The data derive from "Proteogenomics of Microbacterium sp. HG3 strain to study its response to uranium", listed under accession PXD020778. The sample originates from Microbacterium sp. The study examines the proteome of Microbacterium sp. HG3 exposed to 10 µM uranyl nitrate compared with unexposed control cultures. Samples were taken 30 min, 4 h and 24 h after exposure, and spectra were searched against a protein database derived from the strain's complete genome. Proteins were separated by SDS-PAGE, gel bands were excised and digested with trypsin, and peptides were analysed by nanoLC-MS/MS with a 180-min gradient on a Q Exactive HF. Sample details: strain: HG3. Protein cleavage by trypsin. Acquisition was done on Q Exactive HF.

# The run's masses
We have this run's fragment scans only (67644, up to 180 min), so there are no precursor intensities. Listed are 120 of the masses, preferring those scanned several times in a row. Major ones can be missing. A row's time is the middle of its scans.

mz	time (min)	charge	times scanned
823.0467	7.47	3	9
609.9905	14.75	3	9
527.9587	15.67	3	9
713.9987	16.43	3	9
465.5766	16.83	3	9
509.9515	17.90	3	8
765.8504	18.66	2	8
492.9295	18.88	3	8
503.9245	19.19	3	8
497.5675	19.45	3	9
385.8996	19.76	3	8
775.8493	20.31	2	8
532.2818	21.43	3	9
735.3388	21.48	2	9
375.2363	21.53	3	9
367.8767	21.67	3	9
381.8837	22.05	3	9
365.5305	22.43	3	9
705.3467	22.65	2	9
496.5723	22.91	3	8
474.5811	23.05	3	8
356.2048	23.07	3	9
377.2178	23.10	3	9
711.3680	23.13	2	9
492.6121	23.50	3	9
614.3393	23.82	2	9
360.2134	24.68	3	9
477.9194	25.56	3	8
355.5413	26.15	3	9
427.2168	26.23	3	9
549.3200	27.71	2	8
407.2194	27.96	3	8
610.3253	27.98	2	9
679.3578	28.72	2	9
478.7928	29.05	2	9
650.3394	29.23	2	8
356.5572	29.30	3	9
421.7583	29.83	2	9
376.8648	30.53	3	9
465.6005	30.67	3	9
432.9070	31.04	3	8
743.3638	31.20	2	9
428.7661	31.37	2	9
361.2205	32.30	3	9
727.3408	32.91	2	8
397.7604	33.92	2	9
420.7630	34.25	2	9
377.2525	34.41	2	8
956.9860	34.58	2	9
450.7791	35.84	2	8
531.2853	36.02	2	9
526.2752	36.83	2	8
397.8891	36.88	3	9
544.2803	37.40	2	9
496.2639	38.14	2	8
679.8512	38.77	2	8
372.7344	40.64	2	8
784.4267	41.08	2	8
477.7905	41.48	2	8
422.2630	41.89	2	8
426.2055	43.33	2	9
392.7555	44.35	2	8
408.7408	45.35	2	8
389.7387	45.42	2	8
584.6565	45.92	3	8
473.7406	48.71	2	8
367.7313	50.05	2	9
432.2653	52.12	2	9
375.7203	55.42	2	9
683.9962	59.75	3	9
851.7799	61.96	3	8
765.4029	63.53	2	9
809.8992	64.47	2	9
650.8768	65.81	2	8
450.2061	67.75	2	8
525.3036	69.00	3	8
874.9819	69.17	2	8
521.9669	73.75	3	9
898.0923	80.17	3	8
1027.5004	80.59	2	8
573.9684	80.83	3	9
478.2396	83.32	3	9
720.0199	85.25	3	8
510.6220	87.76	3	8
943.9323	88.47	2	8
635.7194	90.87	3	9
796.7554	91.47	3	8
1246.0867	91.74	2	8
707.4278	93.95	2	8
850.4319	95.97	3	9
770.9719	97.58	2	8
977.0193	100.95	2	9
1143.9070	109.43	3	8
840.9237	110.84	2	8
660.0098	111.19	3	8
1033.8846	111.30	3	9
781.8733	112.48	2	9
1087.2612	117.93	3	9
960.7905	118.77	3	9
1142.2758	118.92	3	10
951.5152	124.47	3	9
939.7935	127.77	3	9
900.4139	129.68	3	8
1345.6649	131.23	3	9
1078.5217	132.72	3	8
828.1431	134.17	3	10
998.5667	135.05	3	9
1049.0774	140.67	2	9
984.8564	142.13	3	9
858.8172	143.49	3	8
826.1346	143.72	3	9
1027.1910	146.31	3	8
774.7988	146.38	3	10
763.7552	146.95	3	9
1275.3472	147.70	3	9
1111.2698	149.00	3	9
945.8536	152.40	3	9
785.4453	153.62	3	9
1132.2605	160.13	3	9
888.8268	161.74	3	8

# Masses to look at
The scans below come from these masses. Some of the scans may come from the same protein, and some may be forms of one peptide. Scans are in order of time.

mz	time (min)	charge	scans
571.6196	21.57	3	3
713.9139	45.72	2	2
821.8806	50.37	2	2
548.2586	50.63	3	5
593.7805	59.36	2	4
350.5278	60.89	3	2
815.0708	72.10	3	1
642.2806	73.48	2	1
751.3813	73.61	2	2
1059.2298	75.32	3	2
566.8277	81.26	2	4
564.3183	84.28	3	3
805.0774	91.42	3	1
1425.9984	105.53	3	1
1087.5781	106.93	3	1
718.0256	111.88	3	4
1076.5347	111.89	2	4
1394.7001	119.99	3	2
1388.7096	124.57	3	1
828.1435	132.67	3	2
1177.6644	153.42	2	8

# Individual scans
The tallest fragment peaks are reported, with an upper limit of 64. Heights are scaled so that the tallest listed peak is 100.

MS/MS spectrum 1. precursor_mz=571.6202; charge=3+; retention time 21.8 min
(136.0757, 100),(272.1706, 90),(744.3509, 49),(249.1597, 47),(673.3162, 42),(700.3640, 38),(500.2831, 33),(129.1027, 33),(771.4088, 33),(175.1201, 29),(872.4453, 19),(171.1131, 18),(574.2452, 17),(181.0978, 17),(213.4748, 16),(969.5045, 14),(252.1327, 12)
Matches:
#1 KSGDDAVAPTAEAVEPR - almost certain
Peak annotations:
- 171.1131: internal AV
- 175.1201: y1
- 272.1706: y2
- 500.2831: y4
- 574.2452: b6
- 673.3162: b7
- 700.3640: y6
- 744.3509: b8
- 771.4088: y7
- 872.4453: y8
- 969.5045: y9

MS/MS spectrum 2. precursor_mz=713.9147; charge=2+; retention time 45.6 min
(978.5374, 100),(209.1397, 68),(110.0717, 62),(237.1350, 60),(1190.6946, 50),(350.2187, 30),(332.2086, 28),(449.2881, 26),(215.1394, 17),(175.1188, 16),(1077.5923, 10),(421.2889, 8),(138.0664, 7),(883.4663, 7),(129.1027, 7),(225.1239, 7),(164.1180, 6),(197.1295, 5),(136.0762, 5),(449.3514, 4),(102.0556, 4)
Matches:
#1 HVLVPNPIAPVDR - more likely than not
#2 HVLVEKAFTLNR - less likely
Another sequence also explains some of the peaks.
Peak annotations for the first candidate:
- 110.0717: immonium H
- 175.1188: y1
- 197.1295: internal VP
- 209.1397: a2
- 237.1350: b2
- 332.2086: b3-H2O
- 350.2187: b3
- 421.2889: a4
- 449.2881: b4
- 978.5374: y9
- 1190.6946: y11

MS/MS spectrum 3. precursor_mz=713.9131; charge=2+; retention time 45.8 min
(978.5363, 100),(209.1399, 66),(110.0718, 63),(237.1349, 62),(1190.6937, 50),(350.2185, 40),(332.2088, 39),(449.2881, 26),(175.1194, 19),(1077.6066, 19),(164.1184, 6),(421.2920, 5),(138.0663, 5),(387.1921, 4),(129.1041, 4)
Matches:
#1 HVLVPNPIAPVDR - more likely than not
#2 HVLVEKAFTLNR - less likely
Another sequence also explains some of the peaks.
Peak annotations for the first candidate:
- 110.0718: immonium H
- 175.1194: y1
- 209.1399: a2
- 237.1349: b2
- 332.2088: b3-H2O
- 350.2185: b3
- 421.2920: a4
- 449.2881: b4
- 978.5363: y9
- 1077.6066: y10
- 1190.6937: y11

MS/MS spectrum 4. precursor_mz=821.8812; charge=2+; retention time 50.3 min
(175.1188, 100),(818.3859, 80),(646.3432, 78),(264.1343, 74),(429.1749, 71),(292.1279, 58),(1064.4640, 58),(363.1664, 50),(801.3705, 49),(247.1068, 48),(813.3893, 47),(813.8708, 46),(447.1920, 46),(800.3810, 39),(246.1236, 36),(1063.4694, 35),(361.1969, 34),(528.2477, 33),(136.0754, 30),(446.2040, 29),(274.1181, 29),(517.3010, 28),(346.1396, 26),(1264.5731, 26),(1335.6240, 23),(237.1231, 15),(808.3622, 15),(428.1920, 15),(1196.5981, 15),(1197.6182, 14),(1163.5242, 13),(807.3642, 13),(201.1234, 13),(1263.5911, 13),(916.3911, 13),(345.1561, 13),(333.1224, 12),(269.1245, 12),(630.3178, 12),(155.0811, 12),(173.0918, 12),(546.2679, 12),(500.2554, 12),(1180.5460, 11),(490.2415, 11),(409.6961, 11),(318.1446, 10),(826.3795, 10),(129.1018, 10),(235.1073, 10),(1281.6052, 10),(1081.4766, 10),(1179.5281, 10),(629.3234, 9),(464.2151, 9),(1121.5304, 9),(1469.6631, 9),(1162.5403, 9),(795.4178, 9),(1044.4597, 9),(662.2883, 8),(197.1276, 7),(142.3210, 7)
Matches:
#1 QYATVFDGDERWR - almost certain
Peak annotations:
- 136.0754: immonium Y
- 155.0811: internal AT-H2O
- 173.0918: internal AT
- 175.1188: y1
- 201.1234: internal TV
- 235.1073: internal YA
- 264.1343: a2
- 274.1181: b2-H2O
- 292.1279: b2
- 345.1561: b3-H2O
- 346.1396: b3-NH3
- 361.1969: y2
- 363.1664: b3
- 409.6961: y6++
- 446.2040: b4-H2O
- 447.1920: b4-NH3
- 464.2151: b4
- 517.3010: y3
- 629.3234: y4-NH3
- 646.3432: y4
- 800.3810: y6-H2O
- 801.3705: y6-NH3
- 807.3642: b7-H2O
- 808.3622: b7-NH3
- 818.3859: y6
- 916.3911: y7-NH3
- 1063.4694: y8-NH3
- 1162.5403: y9-NH3
- 1263.5911: y10-NH3
- 1264.5731: b11-H2O

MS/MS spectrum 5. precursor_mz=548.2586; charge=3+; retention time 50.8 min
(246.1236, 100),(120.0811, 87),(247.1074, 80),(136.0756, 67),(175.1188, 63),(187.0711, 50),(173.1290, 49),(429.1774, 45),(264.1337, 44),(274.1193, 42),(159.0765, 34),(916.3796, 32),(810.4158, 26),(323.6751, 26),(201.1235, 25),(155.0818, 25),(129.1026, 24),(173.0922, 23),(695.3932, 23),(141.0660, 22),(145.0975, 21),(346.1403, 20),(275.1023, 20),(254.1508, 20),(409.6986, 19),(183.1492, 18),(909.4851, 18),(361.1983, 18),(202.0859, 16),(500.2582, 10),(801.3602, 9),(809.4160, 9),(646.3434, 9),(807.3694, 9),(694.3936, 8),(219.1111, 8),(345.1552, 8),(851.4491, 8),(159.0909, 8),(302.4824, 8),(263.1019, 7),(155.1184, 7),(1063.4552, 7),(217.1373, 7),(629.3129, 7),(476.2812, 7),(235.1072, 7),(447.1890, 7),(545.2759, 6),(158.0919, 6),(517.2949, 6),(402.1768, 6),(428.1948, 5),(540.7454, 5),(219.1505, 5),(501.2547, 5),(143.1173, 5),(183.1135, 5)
The same neutral mass as scan 4, at another charge. The peaks in common include scan 4's y1, y2, y3, y4 and y6++.
Matches:
#1 QYATVFDGDERWR - almost certain
Peak annotations:
- 120.0811: immonium F
- 136.0756: immonium Y
- 145.0975: internal AT-CO
- 155.0818: internal AT-H2O
- 158.0919: y1-NH3
- 159.0909: immonium W
- 173.0922: internal AT
- 173.1290: internal TV-CO
- 175.1188: y1
- 183.1135: internal TV-H2O
- 201.1235: internal TV
- 235.1072: internal YA
- 263.1019: internal FD
- 264.1337: a2
- 274.1193: b2-H2O
- 275.1023: b2-NH3
- 323.6751: y4++
- 345.1552: b3-H2O
- 346.1403: b3-NH3
- 361.1983: y2
- 409.6986: y6++
- 447.1890: b4-NH3
- 517.2949: y3
- 540.7454: y8++
- 545.2759: b5-H2O
- 629.3129: y4-NH3
- 646.3434: y4
- 801.3602: y6-NH3
- 807.3694: b7-H2O
- 1063.4552: y8-NH3

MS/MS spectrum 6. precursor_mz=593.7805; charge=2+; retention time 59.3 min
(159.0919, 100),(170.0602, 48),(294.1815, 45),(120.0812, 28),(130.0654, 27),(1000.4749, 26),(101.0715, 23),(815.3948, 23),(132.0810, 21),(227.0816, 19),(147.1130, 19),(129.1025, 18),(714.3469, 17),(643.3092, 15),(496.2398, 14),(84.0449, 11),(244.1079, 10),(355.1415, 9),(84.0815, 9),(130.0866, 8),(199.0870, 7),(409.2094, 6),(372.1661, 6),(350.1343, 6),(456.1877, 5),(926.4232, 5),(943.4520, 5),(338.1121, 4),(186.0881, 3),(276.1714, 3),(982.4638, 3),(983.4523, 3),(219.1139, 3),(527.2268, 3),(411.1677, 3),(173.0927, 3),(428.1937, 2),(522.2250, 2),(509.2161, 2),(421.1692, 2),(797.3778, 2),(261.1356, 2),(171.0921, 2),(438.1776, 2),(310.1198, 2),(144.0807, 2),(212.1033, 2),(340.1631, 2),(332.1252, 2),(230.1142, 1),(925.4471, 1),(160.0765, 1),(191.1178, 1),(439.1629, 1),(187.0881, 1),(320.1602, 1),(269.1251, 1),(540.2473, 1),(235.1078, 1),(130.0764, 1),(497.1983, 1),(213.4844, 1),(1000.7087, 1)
Matches:
#1 WGQTAFSDFK - almost certain
Peak annotations:
- 84.0449: immonium Q-NH3
- 84.0815: immonium K-NH3
- 101.0715: immonium Q
- 120.0812: immonium F
- 129.1025: y1-H2O
- 130.0866: y1-NH3
- 147.1130: y1
- 159.0919: immonium W
- 173.0927: internal TA
- 186.0881: internal GQ
- 191.1178: internal AF-CO
- 212.1033: internal QT-H2O
- 219.1139: internal AF
- 230.1142: internal QT
- 235.1078: internal FS
- 244.1079: b2
- 276.1714: y2-H2O
- 294.1815: y2
- 320.1602: internal TAF
- 332.1252: internal FSD-H2O
- 350.1343: internal FSD
- 355.1415: b3-NH3
- 372.1661: b3
- 409.2094: y3
- 421.1692: internal AFSD
- 456.1877: b4-NH3
- 496.2398: y4
- 527.2268: b5-NH3
- 643.3092: y5
- 714.3469: y6
- 797.3778: y7-H2O
- 815.3948: y7
- 925.4471: y8-H2O
- 926.4232: y8-NH3
- 943.4520: y8
- 982.4638: y9-H2O
- 983.4523: y9-NH3
- 1000.4749: y9

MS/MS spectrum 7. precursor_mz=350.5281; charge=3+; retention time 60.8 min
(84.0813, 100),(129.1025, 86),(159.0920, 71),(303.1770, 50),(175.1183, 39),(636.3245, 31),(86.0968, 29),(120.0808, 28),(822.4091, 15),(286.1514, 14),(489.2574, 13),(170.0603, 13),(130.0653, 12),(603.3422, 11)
Matches:
#1 VKWFWQR - almost certain
Peak annotations:
- 84.0813: immonium K-NH3
- 120.0808: immonium F
- 159.0920: immonium W
- 175.1183: y1
- 286.1514: y2-NH3
- 303.1770: y2
- 489.2574: y3
- 636.3245: y4
- 822.4091: y5

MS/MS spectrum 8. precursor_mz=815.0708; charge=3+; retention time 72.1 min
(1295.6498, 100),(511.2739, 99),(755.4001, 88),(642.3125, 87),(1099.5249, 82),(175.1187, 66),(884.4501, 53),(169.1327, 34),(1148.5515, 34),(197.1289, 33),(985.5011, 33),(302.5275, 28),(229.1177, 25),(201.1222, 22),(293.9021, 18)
Matches:
#1 LDVDEERIEPVYTELMGAHAR - highly likely
Peak annotations:
- 169.1327: internal PV-CO
- 175.1187: y1
- 197.1289: internal PV
- 201.1222: a2
- 229.1177: b2
- 511.2739: y5
- 642.3125: y6
- 755.4001: y7
- 884.4501: y8
- 985.5011: y9
- 1099.5249: b9
- 1148.5515: y10
- 1295.6498: b11

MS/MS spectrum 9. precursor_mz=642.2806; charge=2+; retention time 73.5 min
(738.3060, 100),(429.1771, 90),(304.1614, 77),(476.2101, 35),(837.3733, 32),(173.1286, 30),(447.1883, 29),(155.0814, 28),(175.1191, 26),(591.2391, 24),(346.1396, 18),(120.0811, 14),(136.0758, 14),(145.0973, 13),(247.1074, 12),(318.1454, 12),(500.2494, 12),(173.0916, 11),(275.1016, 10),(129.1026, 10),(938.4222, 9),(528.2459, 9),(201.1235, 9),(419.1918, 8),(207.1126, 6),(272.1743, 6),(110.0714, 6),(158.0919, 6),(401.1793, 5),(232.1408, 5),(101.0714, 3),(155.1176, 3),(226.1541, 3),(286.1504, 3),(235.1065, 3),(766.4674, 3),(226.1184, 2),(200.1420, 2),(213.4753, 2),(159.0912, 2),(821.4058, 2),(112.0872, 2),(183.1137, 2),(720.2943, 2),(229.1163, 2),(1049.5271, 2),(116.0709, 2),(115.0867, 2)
Matches:
#1 (pyro)-QYATVFDGDER - almost certain
Peak annotations:
- 101.0714: immonium Q
- 112.0872: immonium R-NH3
- 120.0811: immonium F
- 136.0758: immonium Y
- 145.0973: internal AT-CO
- 155.0814: internal AT-H2O
- 158.0919: y1-NH3
- 173.0916: internal AT
- 173.1286: internal TV-CO
- 175.1191: y1
- 183.1137: internal TV-H2O
- 201.1235: internal TV
- 207.1126: internal YA-CO
- 235.1065: internal YA
- 247.1074: a2
- 275.1016: b2
- 286.1504: y2-H2O
- 304.1614: y2
- 318.1454: a3
- 346.1396: b3
- 401.1793: y3-H2O
- 419.1918: y3
- 429.1771: b4-H2O
- 447.1883: b4
- 476.2101: y4
- 528.2459: b5-H2O
- 591.2391: y5
- 720.2943: y6-H2O
- 738.3060: y6
- 837.3733: y7
- 938.4222: y8

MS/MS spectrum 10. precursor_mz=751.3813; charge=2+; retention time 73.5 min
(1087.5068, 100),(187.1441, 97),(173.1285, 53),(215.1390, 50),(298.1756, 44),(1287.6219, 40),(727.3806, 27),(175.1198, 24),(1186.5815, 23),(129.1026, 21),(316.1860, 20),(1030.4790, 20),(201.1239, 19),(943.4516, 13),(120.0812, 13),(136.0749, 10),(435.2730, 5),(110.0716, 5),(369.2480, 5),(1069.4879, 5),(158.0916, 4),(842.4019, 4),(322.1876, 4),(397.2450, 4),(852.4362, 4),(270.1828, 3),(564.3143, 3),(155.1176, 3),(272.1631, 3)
Matches:
#1 TLTVGSTDYEIFR - almost certain
Peak annotations:
- 120.0812: immonium F
- 136.0749: immonium Y
- 158.0916: y1-NH3
- 173.1285: internal TV-CO
- 175.1198: y1
- 187.1441: a2
- 201.1239: internal TV
- 215.1390: b2
- 298.1756: b3-H2O
- 316.1860: b3
- 322.1876: y2
- 397.2450: b4-H2O
- 435.2730: y3
- 564.3143: y4
- 727.3806: y5
- 842.4019: y6
- 943.4516: y7
- 1030.4790: y8
- 1069.4879: y9-H2O
- 1087.5068: y9
- 1186.5815: y10
- 1287.6219: y11

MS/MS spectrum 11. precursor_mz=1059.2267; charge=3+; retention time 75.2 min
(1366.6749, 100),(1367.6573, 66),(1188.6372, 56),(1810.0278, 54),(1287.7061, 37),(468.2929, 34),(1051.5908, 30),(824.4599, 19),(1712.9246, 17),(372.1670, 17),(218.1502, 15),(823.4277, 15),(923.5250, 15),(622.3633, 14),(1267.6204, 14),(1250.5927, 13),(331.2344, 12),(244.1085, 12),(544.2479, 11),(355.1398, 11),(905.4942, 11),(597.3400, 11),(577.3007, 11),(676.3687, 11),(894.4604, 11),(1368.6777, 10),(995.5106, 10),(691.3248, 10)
Matches:
#1 WGQTAFSDFKVVPPGTGIVHQVNIEHLAK - almost certain
Peak annotations:
- 218.1502: y2
- 244.1085: b2
- 331.2344: y3
- 355.1398: b3-NH3
- 372.1670: b3
- 468.2929: y4
- 544.2479: b5
- 597.3400: y5
- 691.3248: b6
- 824.4599: y7
- 905.4942: y17++
- 923.5250: y8
- 1051.5908: y9
- 1188.6372: y10
- 1250.5927: b11-NH3
- 1267.6204: b11
- 1287.7061: y11
- 1366.6749: b12
- 1712.9246: y16
- 1810.0278: y17

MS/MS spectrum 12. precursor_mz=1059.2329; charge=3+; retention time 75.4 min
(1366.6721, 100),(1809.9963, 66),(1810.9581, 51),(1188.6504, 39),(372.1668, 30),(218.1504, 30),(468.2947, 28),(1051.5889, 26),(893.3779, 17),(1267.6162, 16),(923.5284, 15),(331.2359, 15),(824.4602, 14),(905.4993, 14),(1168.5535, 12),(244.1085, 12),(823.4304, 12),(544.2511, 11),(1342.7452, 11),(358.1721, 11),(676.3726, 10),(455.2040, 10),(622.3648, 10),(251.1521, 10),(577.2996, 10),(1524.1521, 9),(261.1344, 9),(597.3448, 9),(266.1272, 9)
Same precursor as scan 11 and at about the same time. Shared peaks include that scan's y4, y5, y7, y8, y9, y10, y17 and y17++.
Matches:
#1 WGQTAFSDFKVVPPGTGIVHQVNIEHLAK - almost certain
Peak annotations:
- 218.1504: y2
- 244.1085: b2
- 251.1521: internal HL
- 266.1272: internal HQ
- 331.2359: y3
- 358.1721: internal GQTA
- 372.1668: b3
- 455.2040: b4-H2O
- 468.2947: y4
- 544.2511: b5
- 597.3448: y5
- 824.4602: y7
- 893.3779: b8
- 905.4993: y17++
- 923.5284: y8
- 1051.5889: y9
- 1168.5535: b10
- 1188.6504: y10
- 1267.6162: b11
- 1366.6721: b12
- 1809.9963: y17

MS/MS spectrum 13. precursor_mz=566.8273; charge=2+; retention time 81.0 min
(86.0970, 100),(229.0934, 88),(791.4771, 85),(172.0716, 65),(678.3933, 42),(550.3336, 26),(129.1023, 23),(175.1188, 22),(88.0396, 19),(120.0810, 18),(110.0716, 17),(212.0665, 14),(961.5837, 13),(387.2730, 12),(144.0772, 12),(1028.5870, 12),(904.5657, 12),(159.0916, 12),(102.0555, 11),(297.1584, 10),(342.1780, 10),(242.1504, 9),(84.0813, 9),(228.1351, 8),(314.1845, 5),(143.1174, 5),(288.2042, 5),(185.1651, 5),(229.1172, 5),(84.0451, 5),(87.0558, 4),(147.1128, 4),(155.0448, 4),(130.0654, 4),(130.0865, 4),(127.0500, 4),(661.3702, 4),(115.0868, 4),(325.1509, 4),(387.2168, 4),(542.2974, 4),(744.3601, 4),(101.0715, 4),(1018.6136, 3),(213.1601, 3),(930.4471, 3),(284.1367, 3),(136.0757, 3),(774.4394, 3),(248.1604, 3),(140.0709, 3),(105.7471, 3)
Matches:
#1 NGGILQYVLR - almost certain
Peak annotations:
- 84.0451: immonium Q-NH3
- 86.0970: immonium L/I
- 87.0558: a1
- 101.0715: immonium Q
- 136.0757: immonium Y
- 144.0772: a2
- 155.0448: b2-NH3
- 172.0716: b2
- 175.1188: y1
- 185.1651: internal VL-CO
- 212.0665: b3-NH3
- 213.1601: internal VL
- 228.1351: internal GGI
- 229.0934: b3
- 242.1504: internal LQ
- 288.2042: y2
- 314.1845: a4
- 325.1509: b4-NH3
- 342.1780: b4
- 387.2730: y3
- 550.3336: y4
- 661.3702: y5-NH3
- 678.3933: y5
- 791.4771: y6
- 904.5657: y7
- 961.5837: y8
- 1018.6136: y9

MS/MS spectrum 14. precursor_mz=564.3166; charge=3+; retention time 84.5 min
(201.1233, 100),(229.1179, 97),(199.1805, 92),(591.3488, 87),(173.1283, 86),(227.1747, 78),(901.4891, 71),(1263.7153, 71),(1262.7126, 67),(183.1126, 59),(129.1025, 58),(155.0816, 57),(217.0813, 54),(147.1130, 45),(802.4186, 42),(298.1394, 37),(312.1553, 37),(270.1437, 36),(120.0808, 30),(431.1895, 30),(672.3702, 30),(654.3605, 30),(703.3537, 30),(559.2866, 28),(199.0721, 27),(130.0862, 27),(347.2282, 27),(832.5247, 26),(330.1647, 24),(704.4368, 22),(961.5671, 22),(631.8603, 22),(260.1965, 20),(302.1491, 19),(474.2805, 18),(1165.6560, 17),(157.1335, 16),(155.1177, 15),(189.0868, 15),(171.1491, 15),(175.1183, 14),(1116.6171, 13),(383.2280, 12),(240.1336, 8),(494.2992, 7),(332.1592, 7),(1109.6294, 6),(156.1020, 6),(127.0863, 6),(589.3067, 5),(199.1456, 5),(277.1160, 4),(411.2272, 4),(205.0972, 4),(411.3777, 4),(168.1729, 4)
Matches:
#1 IDTVPGFEKLPFSLK - almost certain
Peak annotations:
- 120.0808: immonium F
- 129.1025: y1-H2O
- 130.0862: y1-NH3
- 147.1130: y1
- 201.1233: a2
- 229.1179: b2
- 260.1965: y2
- 302.1491: internal PGF
- 312.1553: b3-H2O
- 330.1647: b3
- 332.1592: internal PFS
- 347.2282: y3
- 411.2272: b4-H2O
- 431.1895: internal PGFE
- 494.2992: y4
- 559.2866: internal PGFEK
- 591.3488: y5
- 631.8603: y11++
- 672.3702: internal PGFEKL
- 704.4368: y6
- 832.5247: y7
- 961.5671: y8
- 1165.6560: y10
- 1262.7126: y11
- 1263.7153: y11 isotope

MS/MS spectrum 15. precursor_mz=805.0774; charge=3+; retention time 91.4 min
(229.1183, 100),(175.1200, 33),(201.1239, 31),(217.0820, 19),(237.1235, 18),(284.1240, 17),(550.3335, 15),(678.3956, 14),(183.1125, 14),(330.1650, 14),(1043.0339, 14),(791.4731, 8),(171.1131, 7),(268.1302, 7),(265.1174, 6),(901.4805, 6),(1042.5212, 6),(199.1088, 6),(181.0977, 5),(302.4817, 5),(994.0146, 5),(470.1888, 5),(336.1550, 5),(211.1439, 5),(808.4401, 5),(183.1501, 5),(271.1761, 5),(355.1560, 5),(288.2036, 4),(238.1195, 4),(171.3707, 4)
Relative to scan 13, this peptide measures about 1280.57 Da heavier. The peaks in common include that scan's y1, y2, y4, y5 and y6.
Matches:
#1 IDTPGEADYYRNGGILQYVLR - highly likely
Peak annotations:
- 171.1131: internal GI
- 175.1200: y1
- 181.0977: internal TP-H2O
- 199.1088: internal TP
- 201.1239: a2
- 217.0820: internal DT
- 229.1183: b2
- 271.1761: y2-NH3
- 284.1240: internal PGE
- 288.2036: y2
- 330.1650: b3
- 470.1888: internal PGEAD
- 550.3335: y4
- 678.3956: y5
- 791.4731: y6
- 994.0146: y17++
- 1042.5212: y18++

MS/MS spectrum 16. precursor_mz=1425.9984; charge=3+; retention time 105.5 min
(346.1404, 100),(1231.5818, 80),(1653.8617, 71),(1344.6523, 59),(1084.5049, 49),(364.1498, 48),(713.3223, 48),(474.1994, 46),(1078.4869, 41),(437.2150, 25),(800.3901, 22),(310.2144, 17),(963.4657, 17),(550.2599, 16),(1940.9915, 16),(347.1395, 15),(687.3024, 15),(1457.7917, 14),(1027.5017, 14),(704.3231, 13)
Matches:
#1 DFTLPGGPQSYIYDASM(ox)NYQAEGTPLVIFGGKEYGSGSSR - about even
Peak annotations:
- 310.2144: internal PLV
- 346.1404: b3-H2O
- 364.1498: b3
- 437.2150: internal PGGPQ
- 550.2599: y6
- 713.3223: y7
- 1084.5049: y11
- 1231.5818: y12
- 1344.6523: y13
- 1653.8617: y16
- 1940.9915: y19

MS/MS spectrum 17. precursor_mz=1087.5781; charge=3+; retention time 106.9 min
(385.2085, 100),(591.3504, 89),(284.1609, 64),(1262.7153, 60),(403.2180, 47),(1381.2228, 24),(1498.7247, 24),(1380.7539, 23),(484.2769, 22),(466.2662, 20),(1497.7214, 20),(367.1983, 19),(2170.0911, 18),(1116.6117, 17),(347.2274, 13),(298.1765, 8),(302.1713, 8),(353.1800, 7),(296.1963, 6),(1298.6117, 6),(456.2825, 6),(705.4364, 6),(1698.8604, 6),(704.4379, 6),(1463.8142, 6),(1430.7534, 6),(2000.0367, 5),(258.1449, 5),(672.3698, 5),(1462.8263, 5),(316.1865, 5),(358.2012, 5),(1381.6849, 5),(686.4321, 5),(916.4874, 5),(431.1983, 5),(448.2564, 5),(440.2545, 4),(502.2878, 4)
Against scan 14, this peptide measures about 1569.78 Da heavier. The peaks in common include scan 14's y3, y5, y6 and y11.
Matches:
#1 STLTVGSTDYEIFRIDTVPGFEKLPFSLK - highly likely
Peak annotations:
- 258.1449: internal EK
- 284.1609: b3-H2O
- 298.1765: internal TVP
- 302.1713: b3
- 316.1865: internal TLT
- 347.2274: y3
- 385.2085: b4-H2O
- 403.2180: b4
- 484.2769: b5-H2O
- 502.2878: b5
- 591.3504: y5
- 672.3698: internal PGFEKL
- 704.4379: y6
- 1262.7153: y11
- 1462.8263: y13

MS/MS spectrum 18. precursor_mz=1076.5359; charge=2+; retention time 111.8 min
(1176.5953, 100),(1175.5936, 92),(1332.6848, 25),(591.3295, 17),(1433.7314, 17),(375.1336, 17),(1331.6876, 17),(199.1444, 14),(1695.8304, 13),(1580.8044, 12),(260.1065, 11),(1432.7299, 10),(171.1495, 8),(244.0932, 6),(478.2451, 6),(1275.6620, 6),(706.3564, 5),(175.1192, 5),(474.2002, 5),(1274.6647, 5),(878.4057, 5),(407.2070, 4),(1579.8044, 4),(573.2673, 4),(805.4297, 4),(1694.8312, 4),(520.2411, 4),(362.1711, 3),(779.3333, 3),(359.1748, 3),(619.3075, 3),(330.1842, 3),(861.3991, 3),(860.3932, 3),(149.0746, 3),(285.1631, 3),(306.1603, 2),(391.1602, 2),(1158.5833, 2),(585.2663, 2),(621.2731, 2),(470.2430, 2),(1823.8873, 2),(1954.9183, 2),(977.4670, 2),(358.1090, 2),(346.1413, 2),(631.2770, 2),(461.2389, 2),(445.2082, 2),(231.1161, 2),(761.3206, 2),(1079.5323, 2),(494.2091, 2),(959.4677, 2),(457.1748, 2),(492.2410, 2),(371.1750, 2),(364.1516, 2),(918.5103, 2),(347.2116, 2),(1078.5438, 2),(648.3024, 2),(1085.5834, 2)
Matches:
#1 VVMQDFTGVPC(cam)IVDLATMR - almost certain
Peak annotations:
- 171.1495: a2
- 175.1192: y1
- 199.1444: b2
- 231.1161: internal VM
- 244.0932: internal QD
- 260.1065: internal MQ
- 306.1603: y2
- 330.1842: b3
- 346.1413: internal DFT-H2O
- 359.1748: internal VMQ
- 364.1516: internal DFT
- 371.1750: internal PC(cam)I
- 375.1336: internal MQD
- 391.1602: internal QDF
- 407.2070: y3
- 470.2430: internal VPC(cam)I
- 474.2002: internal VMQD
- 478.2451: y4
- 573.2673: b5
- 591.3295: y5
- 706.3564: y6
- 805.4297: y7
- 860.3932: b8-H2O
- 861.3991: b8-H2O isotope
- 878.4057: b8
- 918.5103: y8
- 959.4677: b9-H2O
- 977.4670: b9
- 1078.5438: y9
- 1175.5936: y10
- 1176.5953: y10 isotope
- 1274.6647: y11
- 1275.6620: y11 isotope
- 1331.6876: y12
- 1332.6848: y12 isotope
- 1432.7299: y13
- 1579.8044: y14
- 1694.8312: y15

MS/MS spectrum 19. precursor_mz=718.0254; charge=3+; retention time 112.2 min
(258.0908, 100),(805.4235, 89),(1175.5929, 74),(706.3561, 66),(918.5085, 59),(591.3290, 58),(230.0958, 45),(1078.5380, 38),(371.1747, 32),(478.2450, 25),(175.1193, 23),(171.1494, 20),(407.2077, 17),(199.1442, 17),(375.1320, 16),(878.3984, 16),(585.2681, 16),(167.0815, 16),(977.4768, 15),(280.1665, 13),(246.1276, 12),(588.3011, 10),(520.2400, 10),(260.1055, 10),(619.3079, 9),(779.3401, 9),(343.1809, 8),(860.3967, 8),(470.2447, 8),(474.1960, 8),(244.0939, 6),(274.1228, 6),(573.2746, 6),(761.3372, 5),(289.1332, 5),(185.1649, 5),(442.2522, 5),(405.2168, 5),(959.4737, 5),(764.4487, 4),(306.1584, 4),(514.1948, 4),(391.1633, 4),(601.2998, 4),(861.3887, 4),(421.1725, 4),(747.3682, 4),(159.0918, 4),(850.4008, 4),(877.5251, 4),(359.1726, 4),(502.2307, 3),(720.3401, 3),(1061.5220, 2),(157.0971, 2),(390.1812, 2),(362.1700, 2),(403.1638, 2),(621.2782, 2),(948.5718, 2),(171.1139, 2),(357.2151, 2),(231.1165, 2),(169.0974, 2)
Same neutral mass as scan 18, in a different charge state and at about the same time. Recurring here: scan 18's y3, y4, y5, y6, y7, y8, y9 and y10.
Matches:
#1 VVMQDFTGVPC(cam)IVDLATMR - almost certain
Peak annotations:
- 157.0971: internal GV
- 171.1494: a2
- 175.1193: y1
- 199.1442: b2
- 230.0958: internal PC(cam)-CO
- 231.1165: internal VM
- 244.0939: internal QD
- 246.1276: internal C(cam)I-CO
- 258.0908: internal PC(cam)
- 260.1055: internal MQ
- 274.1228: internal C(cam)I
- 289.1332: y2-NH3
- 306.1584: y2
- 359.1726: internal VMQ
- 371.1747: internal PC(cam)I
- 375.1320: internal MQD
- 390.1812: y3-NH3
- 391.1633: internal QDF
- 405.2168: internal FTGV
- 407.2077: y3
- 421.1725: internal DFTG
- 470.2447: internal VPC(cam)I
- 478.2450: y4
- 573.2746: b5
- 585.2681: internal PC(cam)IVD
- 588.3011: y10++
- 591.3290: y5
- 706.3561: y6
- 720.3401: b6
- 805.4235: y7
- 860.3967: b8-H2O
- 861.3887: b8-NH3
- 918.5085: y8
- 959.4737: b9-H2O
- 977.4768: b9
- 1061.5220: y9-NH3
- 1078.5380: y9
- 1175.5929: y10

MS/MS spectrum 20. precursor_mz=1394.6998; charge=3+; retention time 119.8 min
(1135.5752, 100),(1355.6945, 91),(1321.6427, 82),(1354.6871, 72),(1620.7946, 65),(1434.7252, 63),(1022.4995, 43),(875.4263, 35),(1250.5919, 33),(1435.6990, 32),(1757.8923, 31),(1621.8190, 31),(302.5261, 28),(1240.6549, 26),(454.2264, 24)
Matches:
#1 EAVTALGGDANKINPLSPAEM(ox)VIDHSVIADLFGSENALER picked at isotope +2 - about even
#2 EAVTALGGDANKIN(deam)PLSPAEM(ox)VIDHSVIADLFGSENALER picked at isotope +1 - less likely
Either deamidation, or the instrument picked a heavier isotope.
Peak annotations for the first candidate:
- 454.2264: b5-H2O
- 875.4263: y8
- 1022.4995: y9
- 1135.5752: y10
- 1240.6549: b13
- 1250.5919: y11
- 1321.6427: y12
- 1354.6871: b14
- 1355.6945: b14 isotope
- 1434.7252: y13
- 1620.7946: y15
- 1757.8923: y16

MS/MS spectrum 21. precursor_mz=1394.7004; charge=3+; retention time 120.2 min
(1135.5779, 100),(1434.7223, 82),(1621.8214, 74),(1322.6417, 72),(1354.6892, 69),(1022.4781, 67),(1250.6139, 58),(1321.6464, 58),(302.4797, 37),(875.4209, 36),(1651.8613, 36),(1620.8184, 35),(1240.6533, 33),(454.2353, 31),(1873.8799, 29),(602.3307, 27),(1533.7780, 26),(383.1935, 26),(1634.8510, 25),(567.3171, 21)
Matches:
#1 EAVTALGGDANKINPLSPAEM(ox)VIDHSVIADLFGSENALER picked at isotope +2 - highly likely
Peak annotations:
- 383.1935: b4-H2O
- 454.2353: b5-H2O
- 567.3171: b6-H2O
- 602.3307: y5
- 875.4209: y8
- 1022.4781: y9
- 1135.5779: y10
- 1240.6533: b13
- 1250.6139: y11
- 1321.6464: y12
- 1322.6417: y12 isotope
- 1354.6892: b14
- 1434.7223: y13
- 1533.7780: y14
- 1620.8184: y15
- 1621.8214: y15 isotope
- 1634.8510: b17-NH3
- 1651.8613: b17
- 1873.8799: b37-NH3++

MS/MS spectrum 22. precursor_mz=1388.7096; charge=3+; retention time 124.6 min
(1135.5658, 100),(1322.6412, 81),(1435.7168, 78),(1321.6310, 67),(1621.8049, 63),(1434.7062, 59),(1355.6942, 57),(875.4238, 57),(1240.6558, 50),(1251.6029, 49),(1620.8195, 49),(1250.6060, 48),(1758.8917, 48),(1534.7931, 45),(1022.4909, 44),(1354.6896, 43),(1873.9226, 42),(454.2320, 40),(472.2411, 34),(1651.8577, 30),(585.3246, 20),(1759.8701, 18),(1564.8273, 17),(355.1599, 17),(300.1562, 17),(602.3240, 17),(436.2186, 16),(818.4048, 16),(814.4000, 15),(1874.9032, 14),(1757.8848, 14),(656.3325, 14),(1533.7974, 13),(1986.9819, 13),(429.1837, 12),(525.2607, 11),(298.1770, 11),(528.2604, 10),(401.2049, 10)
Matches:
#1 EAVTALGGDANKINPLSPAEMVIDHSVIADLFGSENALER - almost certain
Peak annotations:
- 298.1770: internal PLS
- 300.1562: b3
- 401.2049: b4
- 429.1837: internal PAEM
- 454.2320: b5-H2O
- 472.2411: b5
- 585.3246: b6
- 602.3240: y5
- 814.4000: b9
- 818.4048: y7
- 875.4238: y8
- 1022.4909: y9
- 1135.5658: y10
- 1240.6558: b13
- 1250.6060: y11
- 1251.6029: y11 isotope
- 1321.6310: y12
- 1322.6412: y12 isotope
- 1354.6896: b14
- 1355.6942: b14 isotope
- 1434.7062: y13
- 1435.7168: y13 isotope
- 1533.7974: y14
- 1564.8273: b16
- 1620.8195: y15
- 1651.8577: b17
- 1757.8848: y16
- 1873.9226: y36-NH3++
- 1986.9819: b39-NH3++

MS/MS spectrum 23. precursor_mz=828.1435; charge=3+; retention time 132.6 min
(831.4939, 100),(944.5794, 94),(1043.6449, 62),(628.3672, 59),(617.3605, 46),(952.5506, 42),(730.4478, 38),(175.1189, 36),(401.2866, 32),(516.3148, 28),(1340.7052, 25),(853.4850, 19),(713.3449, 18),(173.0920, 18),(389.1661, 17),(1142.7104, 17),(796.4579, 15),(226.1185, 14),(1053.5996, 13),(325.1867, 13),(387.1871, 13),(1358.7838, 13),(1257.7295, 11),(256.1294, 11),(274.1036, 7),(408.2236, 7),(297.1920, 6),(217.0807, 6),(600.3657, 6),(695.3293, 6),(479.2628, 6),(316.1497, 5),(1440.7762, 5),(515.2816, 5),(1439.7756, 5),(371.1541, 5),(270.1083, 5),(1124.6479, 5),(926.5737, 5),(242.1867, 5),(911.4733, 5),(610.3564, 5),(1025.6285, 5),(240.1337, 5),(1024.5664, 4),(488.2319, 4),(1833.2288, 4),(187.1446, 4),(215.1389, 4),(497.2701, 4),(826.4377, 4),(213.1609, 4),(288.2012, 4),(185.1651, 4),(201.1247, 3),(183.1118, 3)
Matches:
#1 KLSGEIPAGVTATDVVLTITDLLR - almost certain
Peak annotations:
- 173.0920: internal TA
- 175.1189: y1
- 183.1118: internal LS-H2O
- 185.1651: internal VL-CO
- 187.1446: internal LT-CO
- 201.1247: internal LS
- 213.1609: internal VL
- 215.1389: internal LT
- 217.0807: internal TD
- 226.1185: internal PAG
- 242.1867: b2
- 274.1036: internal SGE
- 288.2012: y2
- 316.1497: internal TDV
- 325.1867: internal PAGV
- 387.1871: internal LSGE
- 389.1661: internal TATD
- 401.2866: y3
- 497.2701: b5-H2O
- 515.2816: b5
- 516.3148: y4
- 610.3564: b6-H2O
- 617.3605: y5
- 628.3672: b6
- 730.4478: y6
- 796.4579: b8
- 831.4939: y7
- 853.4850: b9
- 926.5737: y8-H2O
- 944.5794: y8
- 952.5506: b10
- 1025.6285: y9-H2O
- 1043.6449: y9
- 1053.5996: b11
- 1142.7104: y10
- 1257.7295: y11
- 1340.7052: b14
- 1358.7838: y12
- 1439.7756: b15
- 1440.7762: b15 isotope

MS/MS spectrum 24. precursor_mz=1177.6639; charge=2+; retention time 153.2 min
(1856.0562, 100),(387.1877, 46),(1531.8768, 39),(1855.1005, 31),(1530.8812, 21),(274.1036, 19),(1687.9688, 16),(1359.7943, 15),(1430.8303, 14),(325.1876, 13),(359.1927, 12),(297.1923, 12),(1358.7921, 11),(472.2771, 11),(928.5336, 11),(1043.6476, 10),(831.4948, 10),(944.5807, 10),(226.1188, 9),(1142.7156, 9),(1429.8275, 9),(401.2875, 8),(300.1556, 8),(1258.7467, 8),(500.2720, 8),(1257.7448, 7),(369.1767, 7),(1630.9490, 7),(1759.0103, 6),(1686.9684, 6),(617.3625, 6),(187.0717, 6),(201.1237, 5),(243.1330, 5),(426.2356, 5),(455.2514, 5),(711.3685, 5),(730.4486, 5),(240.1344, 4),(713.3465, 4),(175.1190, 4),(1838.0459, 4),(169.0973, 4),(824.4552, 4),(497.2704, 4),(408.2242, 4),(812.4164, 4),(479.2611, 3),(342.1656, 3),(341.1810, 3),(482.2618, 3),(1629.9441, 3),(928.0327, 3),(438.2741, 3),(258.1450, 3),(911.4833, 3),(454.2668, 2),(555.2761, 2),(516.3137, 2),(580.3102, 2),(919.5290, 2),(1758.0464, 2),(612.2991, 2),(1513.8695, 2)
Relative to scan 23, this peptide measures about 128.10 Da lighter. The peaks in common include scan 23's y5, y6, y7, y8, y9, y10, y11 and y12. Moved by the same mass: that scan's b5 to 387.1877 (b4 here), b6 to 500.2720 (b5 here), b10 to 824.4552 (b9 here).
Matches:
#1 LSGEIPAGVTATDVVLTITDLLR - almost certain
Peak annotations:
- 175.1190: y1
- 201.1237: b2
- 226.1188: internal PAG
- 240.1344: b3-H2O
- 258.1450: b3
- 274.1036: internal SGE
- 300.1556: internal GEI
- 325.1876: internal PAGV
- 359.1927: a4
- 369.1767: b4-H2O
- 387.1877: b4
- 401.2875: y3
- 426.2356: internal PAGVT
- 472.2771: a5
- 482.2618: b5-H2O
- 497.2704: internal PAGVTA
- 500.2720: b5
- 516.3137: y4
- 617.3625: y5
- 730.4486: y6
- 824.4552: b9
- 831.4948: y7
- 928.0327: y18++
- 944.5807: y8
- 1043.6476: y9
- 1142.7156: y10
- 1257.7448: y11
- 1258.7467: y11 isotope
- 1358.7921: y12
- 1359.7943: y12 isotope
- 1429.8275: y13
- 1430.8303: y13 isotope
- 1530.8812: y14
- 1531.8768: y14 isotope
- 1629.9441: y15
- 1686.9684: y16
- 1838.0459: y18-NH3

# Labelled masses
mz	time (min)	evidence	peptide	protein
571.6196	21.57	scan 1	KSGDDAVAPTAEAVEPR	-
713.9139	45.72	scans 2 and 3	HVLVPNPIAPVDR (uncertain)	-
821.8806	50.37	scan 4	QYATVFDGDERWR	Aconitate hydratase A (A0AAD3X587)
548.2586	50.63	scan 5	QYATVFDGDERWR	Aconitate hydratase A (A0AAD3X587)
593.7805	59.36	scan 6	WGQTAFSDFK	Aconitate hydratase A (A0AAD3X587)
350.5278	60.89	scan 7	VKWFWQR	Ferritin-like domain-containing protein (A0ACD4B2P1)
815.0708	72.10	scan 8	LDVDEERIEPVYTELMGAHAR	Ferritin-like domain-containing protein (A0ACD4B2P1)
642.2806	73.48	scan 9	(pyro)-QYATVFDGDER	Aconitate hydratase A (A0AAD3X587)
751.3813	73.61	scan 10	TLTVGSTDYEIFR	Aconitate hydratase A (A0AAD3X587)
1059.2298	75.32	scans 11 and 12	WGQTAFSDFKVVPPGTGIVHQVNIEHLAK	Aconitate hydratase A (A0AAD3X587)
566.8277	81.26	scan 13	NGGILQYVLR	Aconitate hydratase A (A0AAD3X587)
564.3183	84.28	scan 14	IDTVPGFEKLPFSLK	Aconitate hydratase A (A0AAD3X587)
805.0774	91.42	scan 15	IDTPGEADYYRNGGILQYVLR	Aconitate hydratase A (A0AAD3X587)
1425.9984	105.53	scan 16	DFTLPGGPQSYIYDASM(ox)NYQAEGTPLVIFGGKEYGSGSSR (uncertain)	Aconitate hydratase A (A0AAD3X587), if the peptide is right
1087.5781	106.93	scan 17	STLTVGSTDYEIFRIDTVPGFEKLPFSLK	Aconitate hydratase A (A0AAD3X587)
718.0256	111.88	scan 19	VVMQDFTGVPC(cam)IVDLATMR	Aconitate hydratase A (A0AAD3X587)
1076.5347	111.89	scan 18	VVMQDFTGVPC(cam)IVDLATMR	Aconitate hydratase A (A0AAD3X587)
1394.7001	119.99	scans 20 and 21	EAVTALGGDANKINPLSPAEM(ox)VIDHSVIADLFGSENALER picked at isotope +2	Aconitate hydratase A (A0AAD3X587)
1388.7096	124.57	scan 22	EAVTALGGDANKINPLSPAEMVIDHSVIADLFGSENALER	Aconitate hydratase A (A0AAD3X587)
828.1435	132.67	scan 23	KLSGEIPAGVTATDVVLTITDLLR	Aconitate hydratase A (A0AAD3X587)
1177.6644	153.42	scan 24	LSGEIPAGVTATDVVLTITDLLR	Aconitate hydratase A (A0AAD3X587)

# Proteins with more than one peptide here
- Scans 4, 5, 6, 9, 10, 11, 12, 13, 14, 15, 17, 18, 19, 20, 21, 22, 23 and 24: 13 peptides of Aconitate hydratase A (F6W70_08850, A0AAD3X587, Microbacterium maritypicum). These scans cover residues 11-39, 82-140, 158-186, 249-272, 647-659 and 921-941 of its 944 residues. Scan 16 may belong here too.
- Scans 7 and 8: 2 peptides of Ferritin-like domain-containing protein (NMQ05_11680, A0ACD4B2P1, Microbacterium maritypicum). These scans cover residues 2-8 and 208-228 of its 237 residues.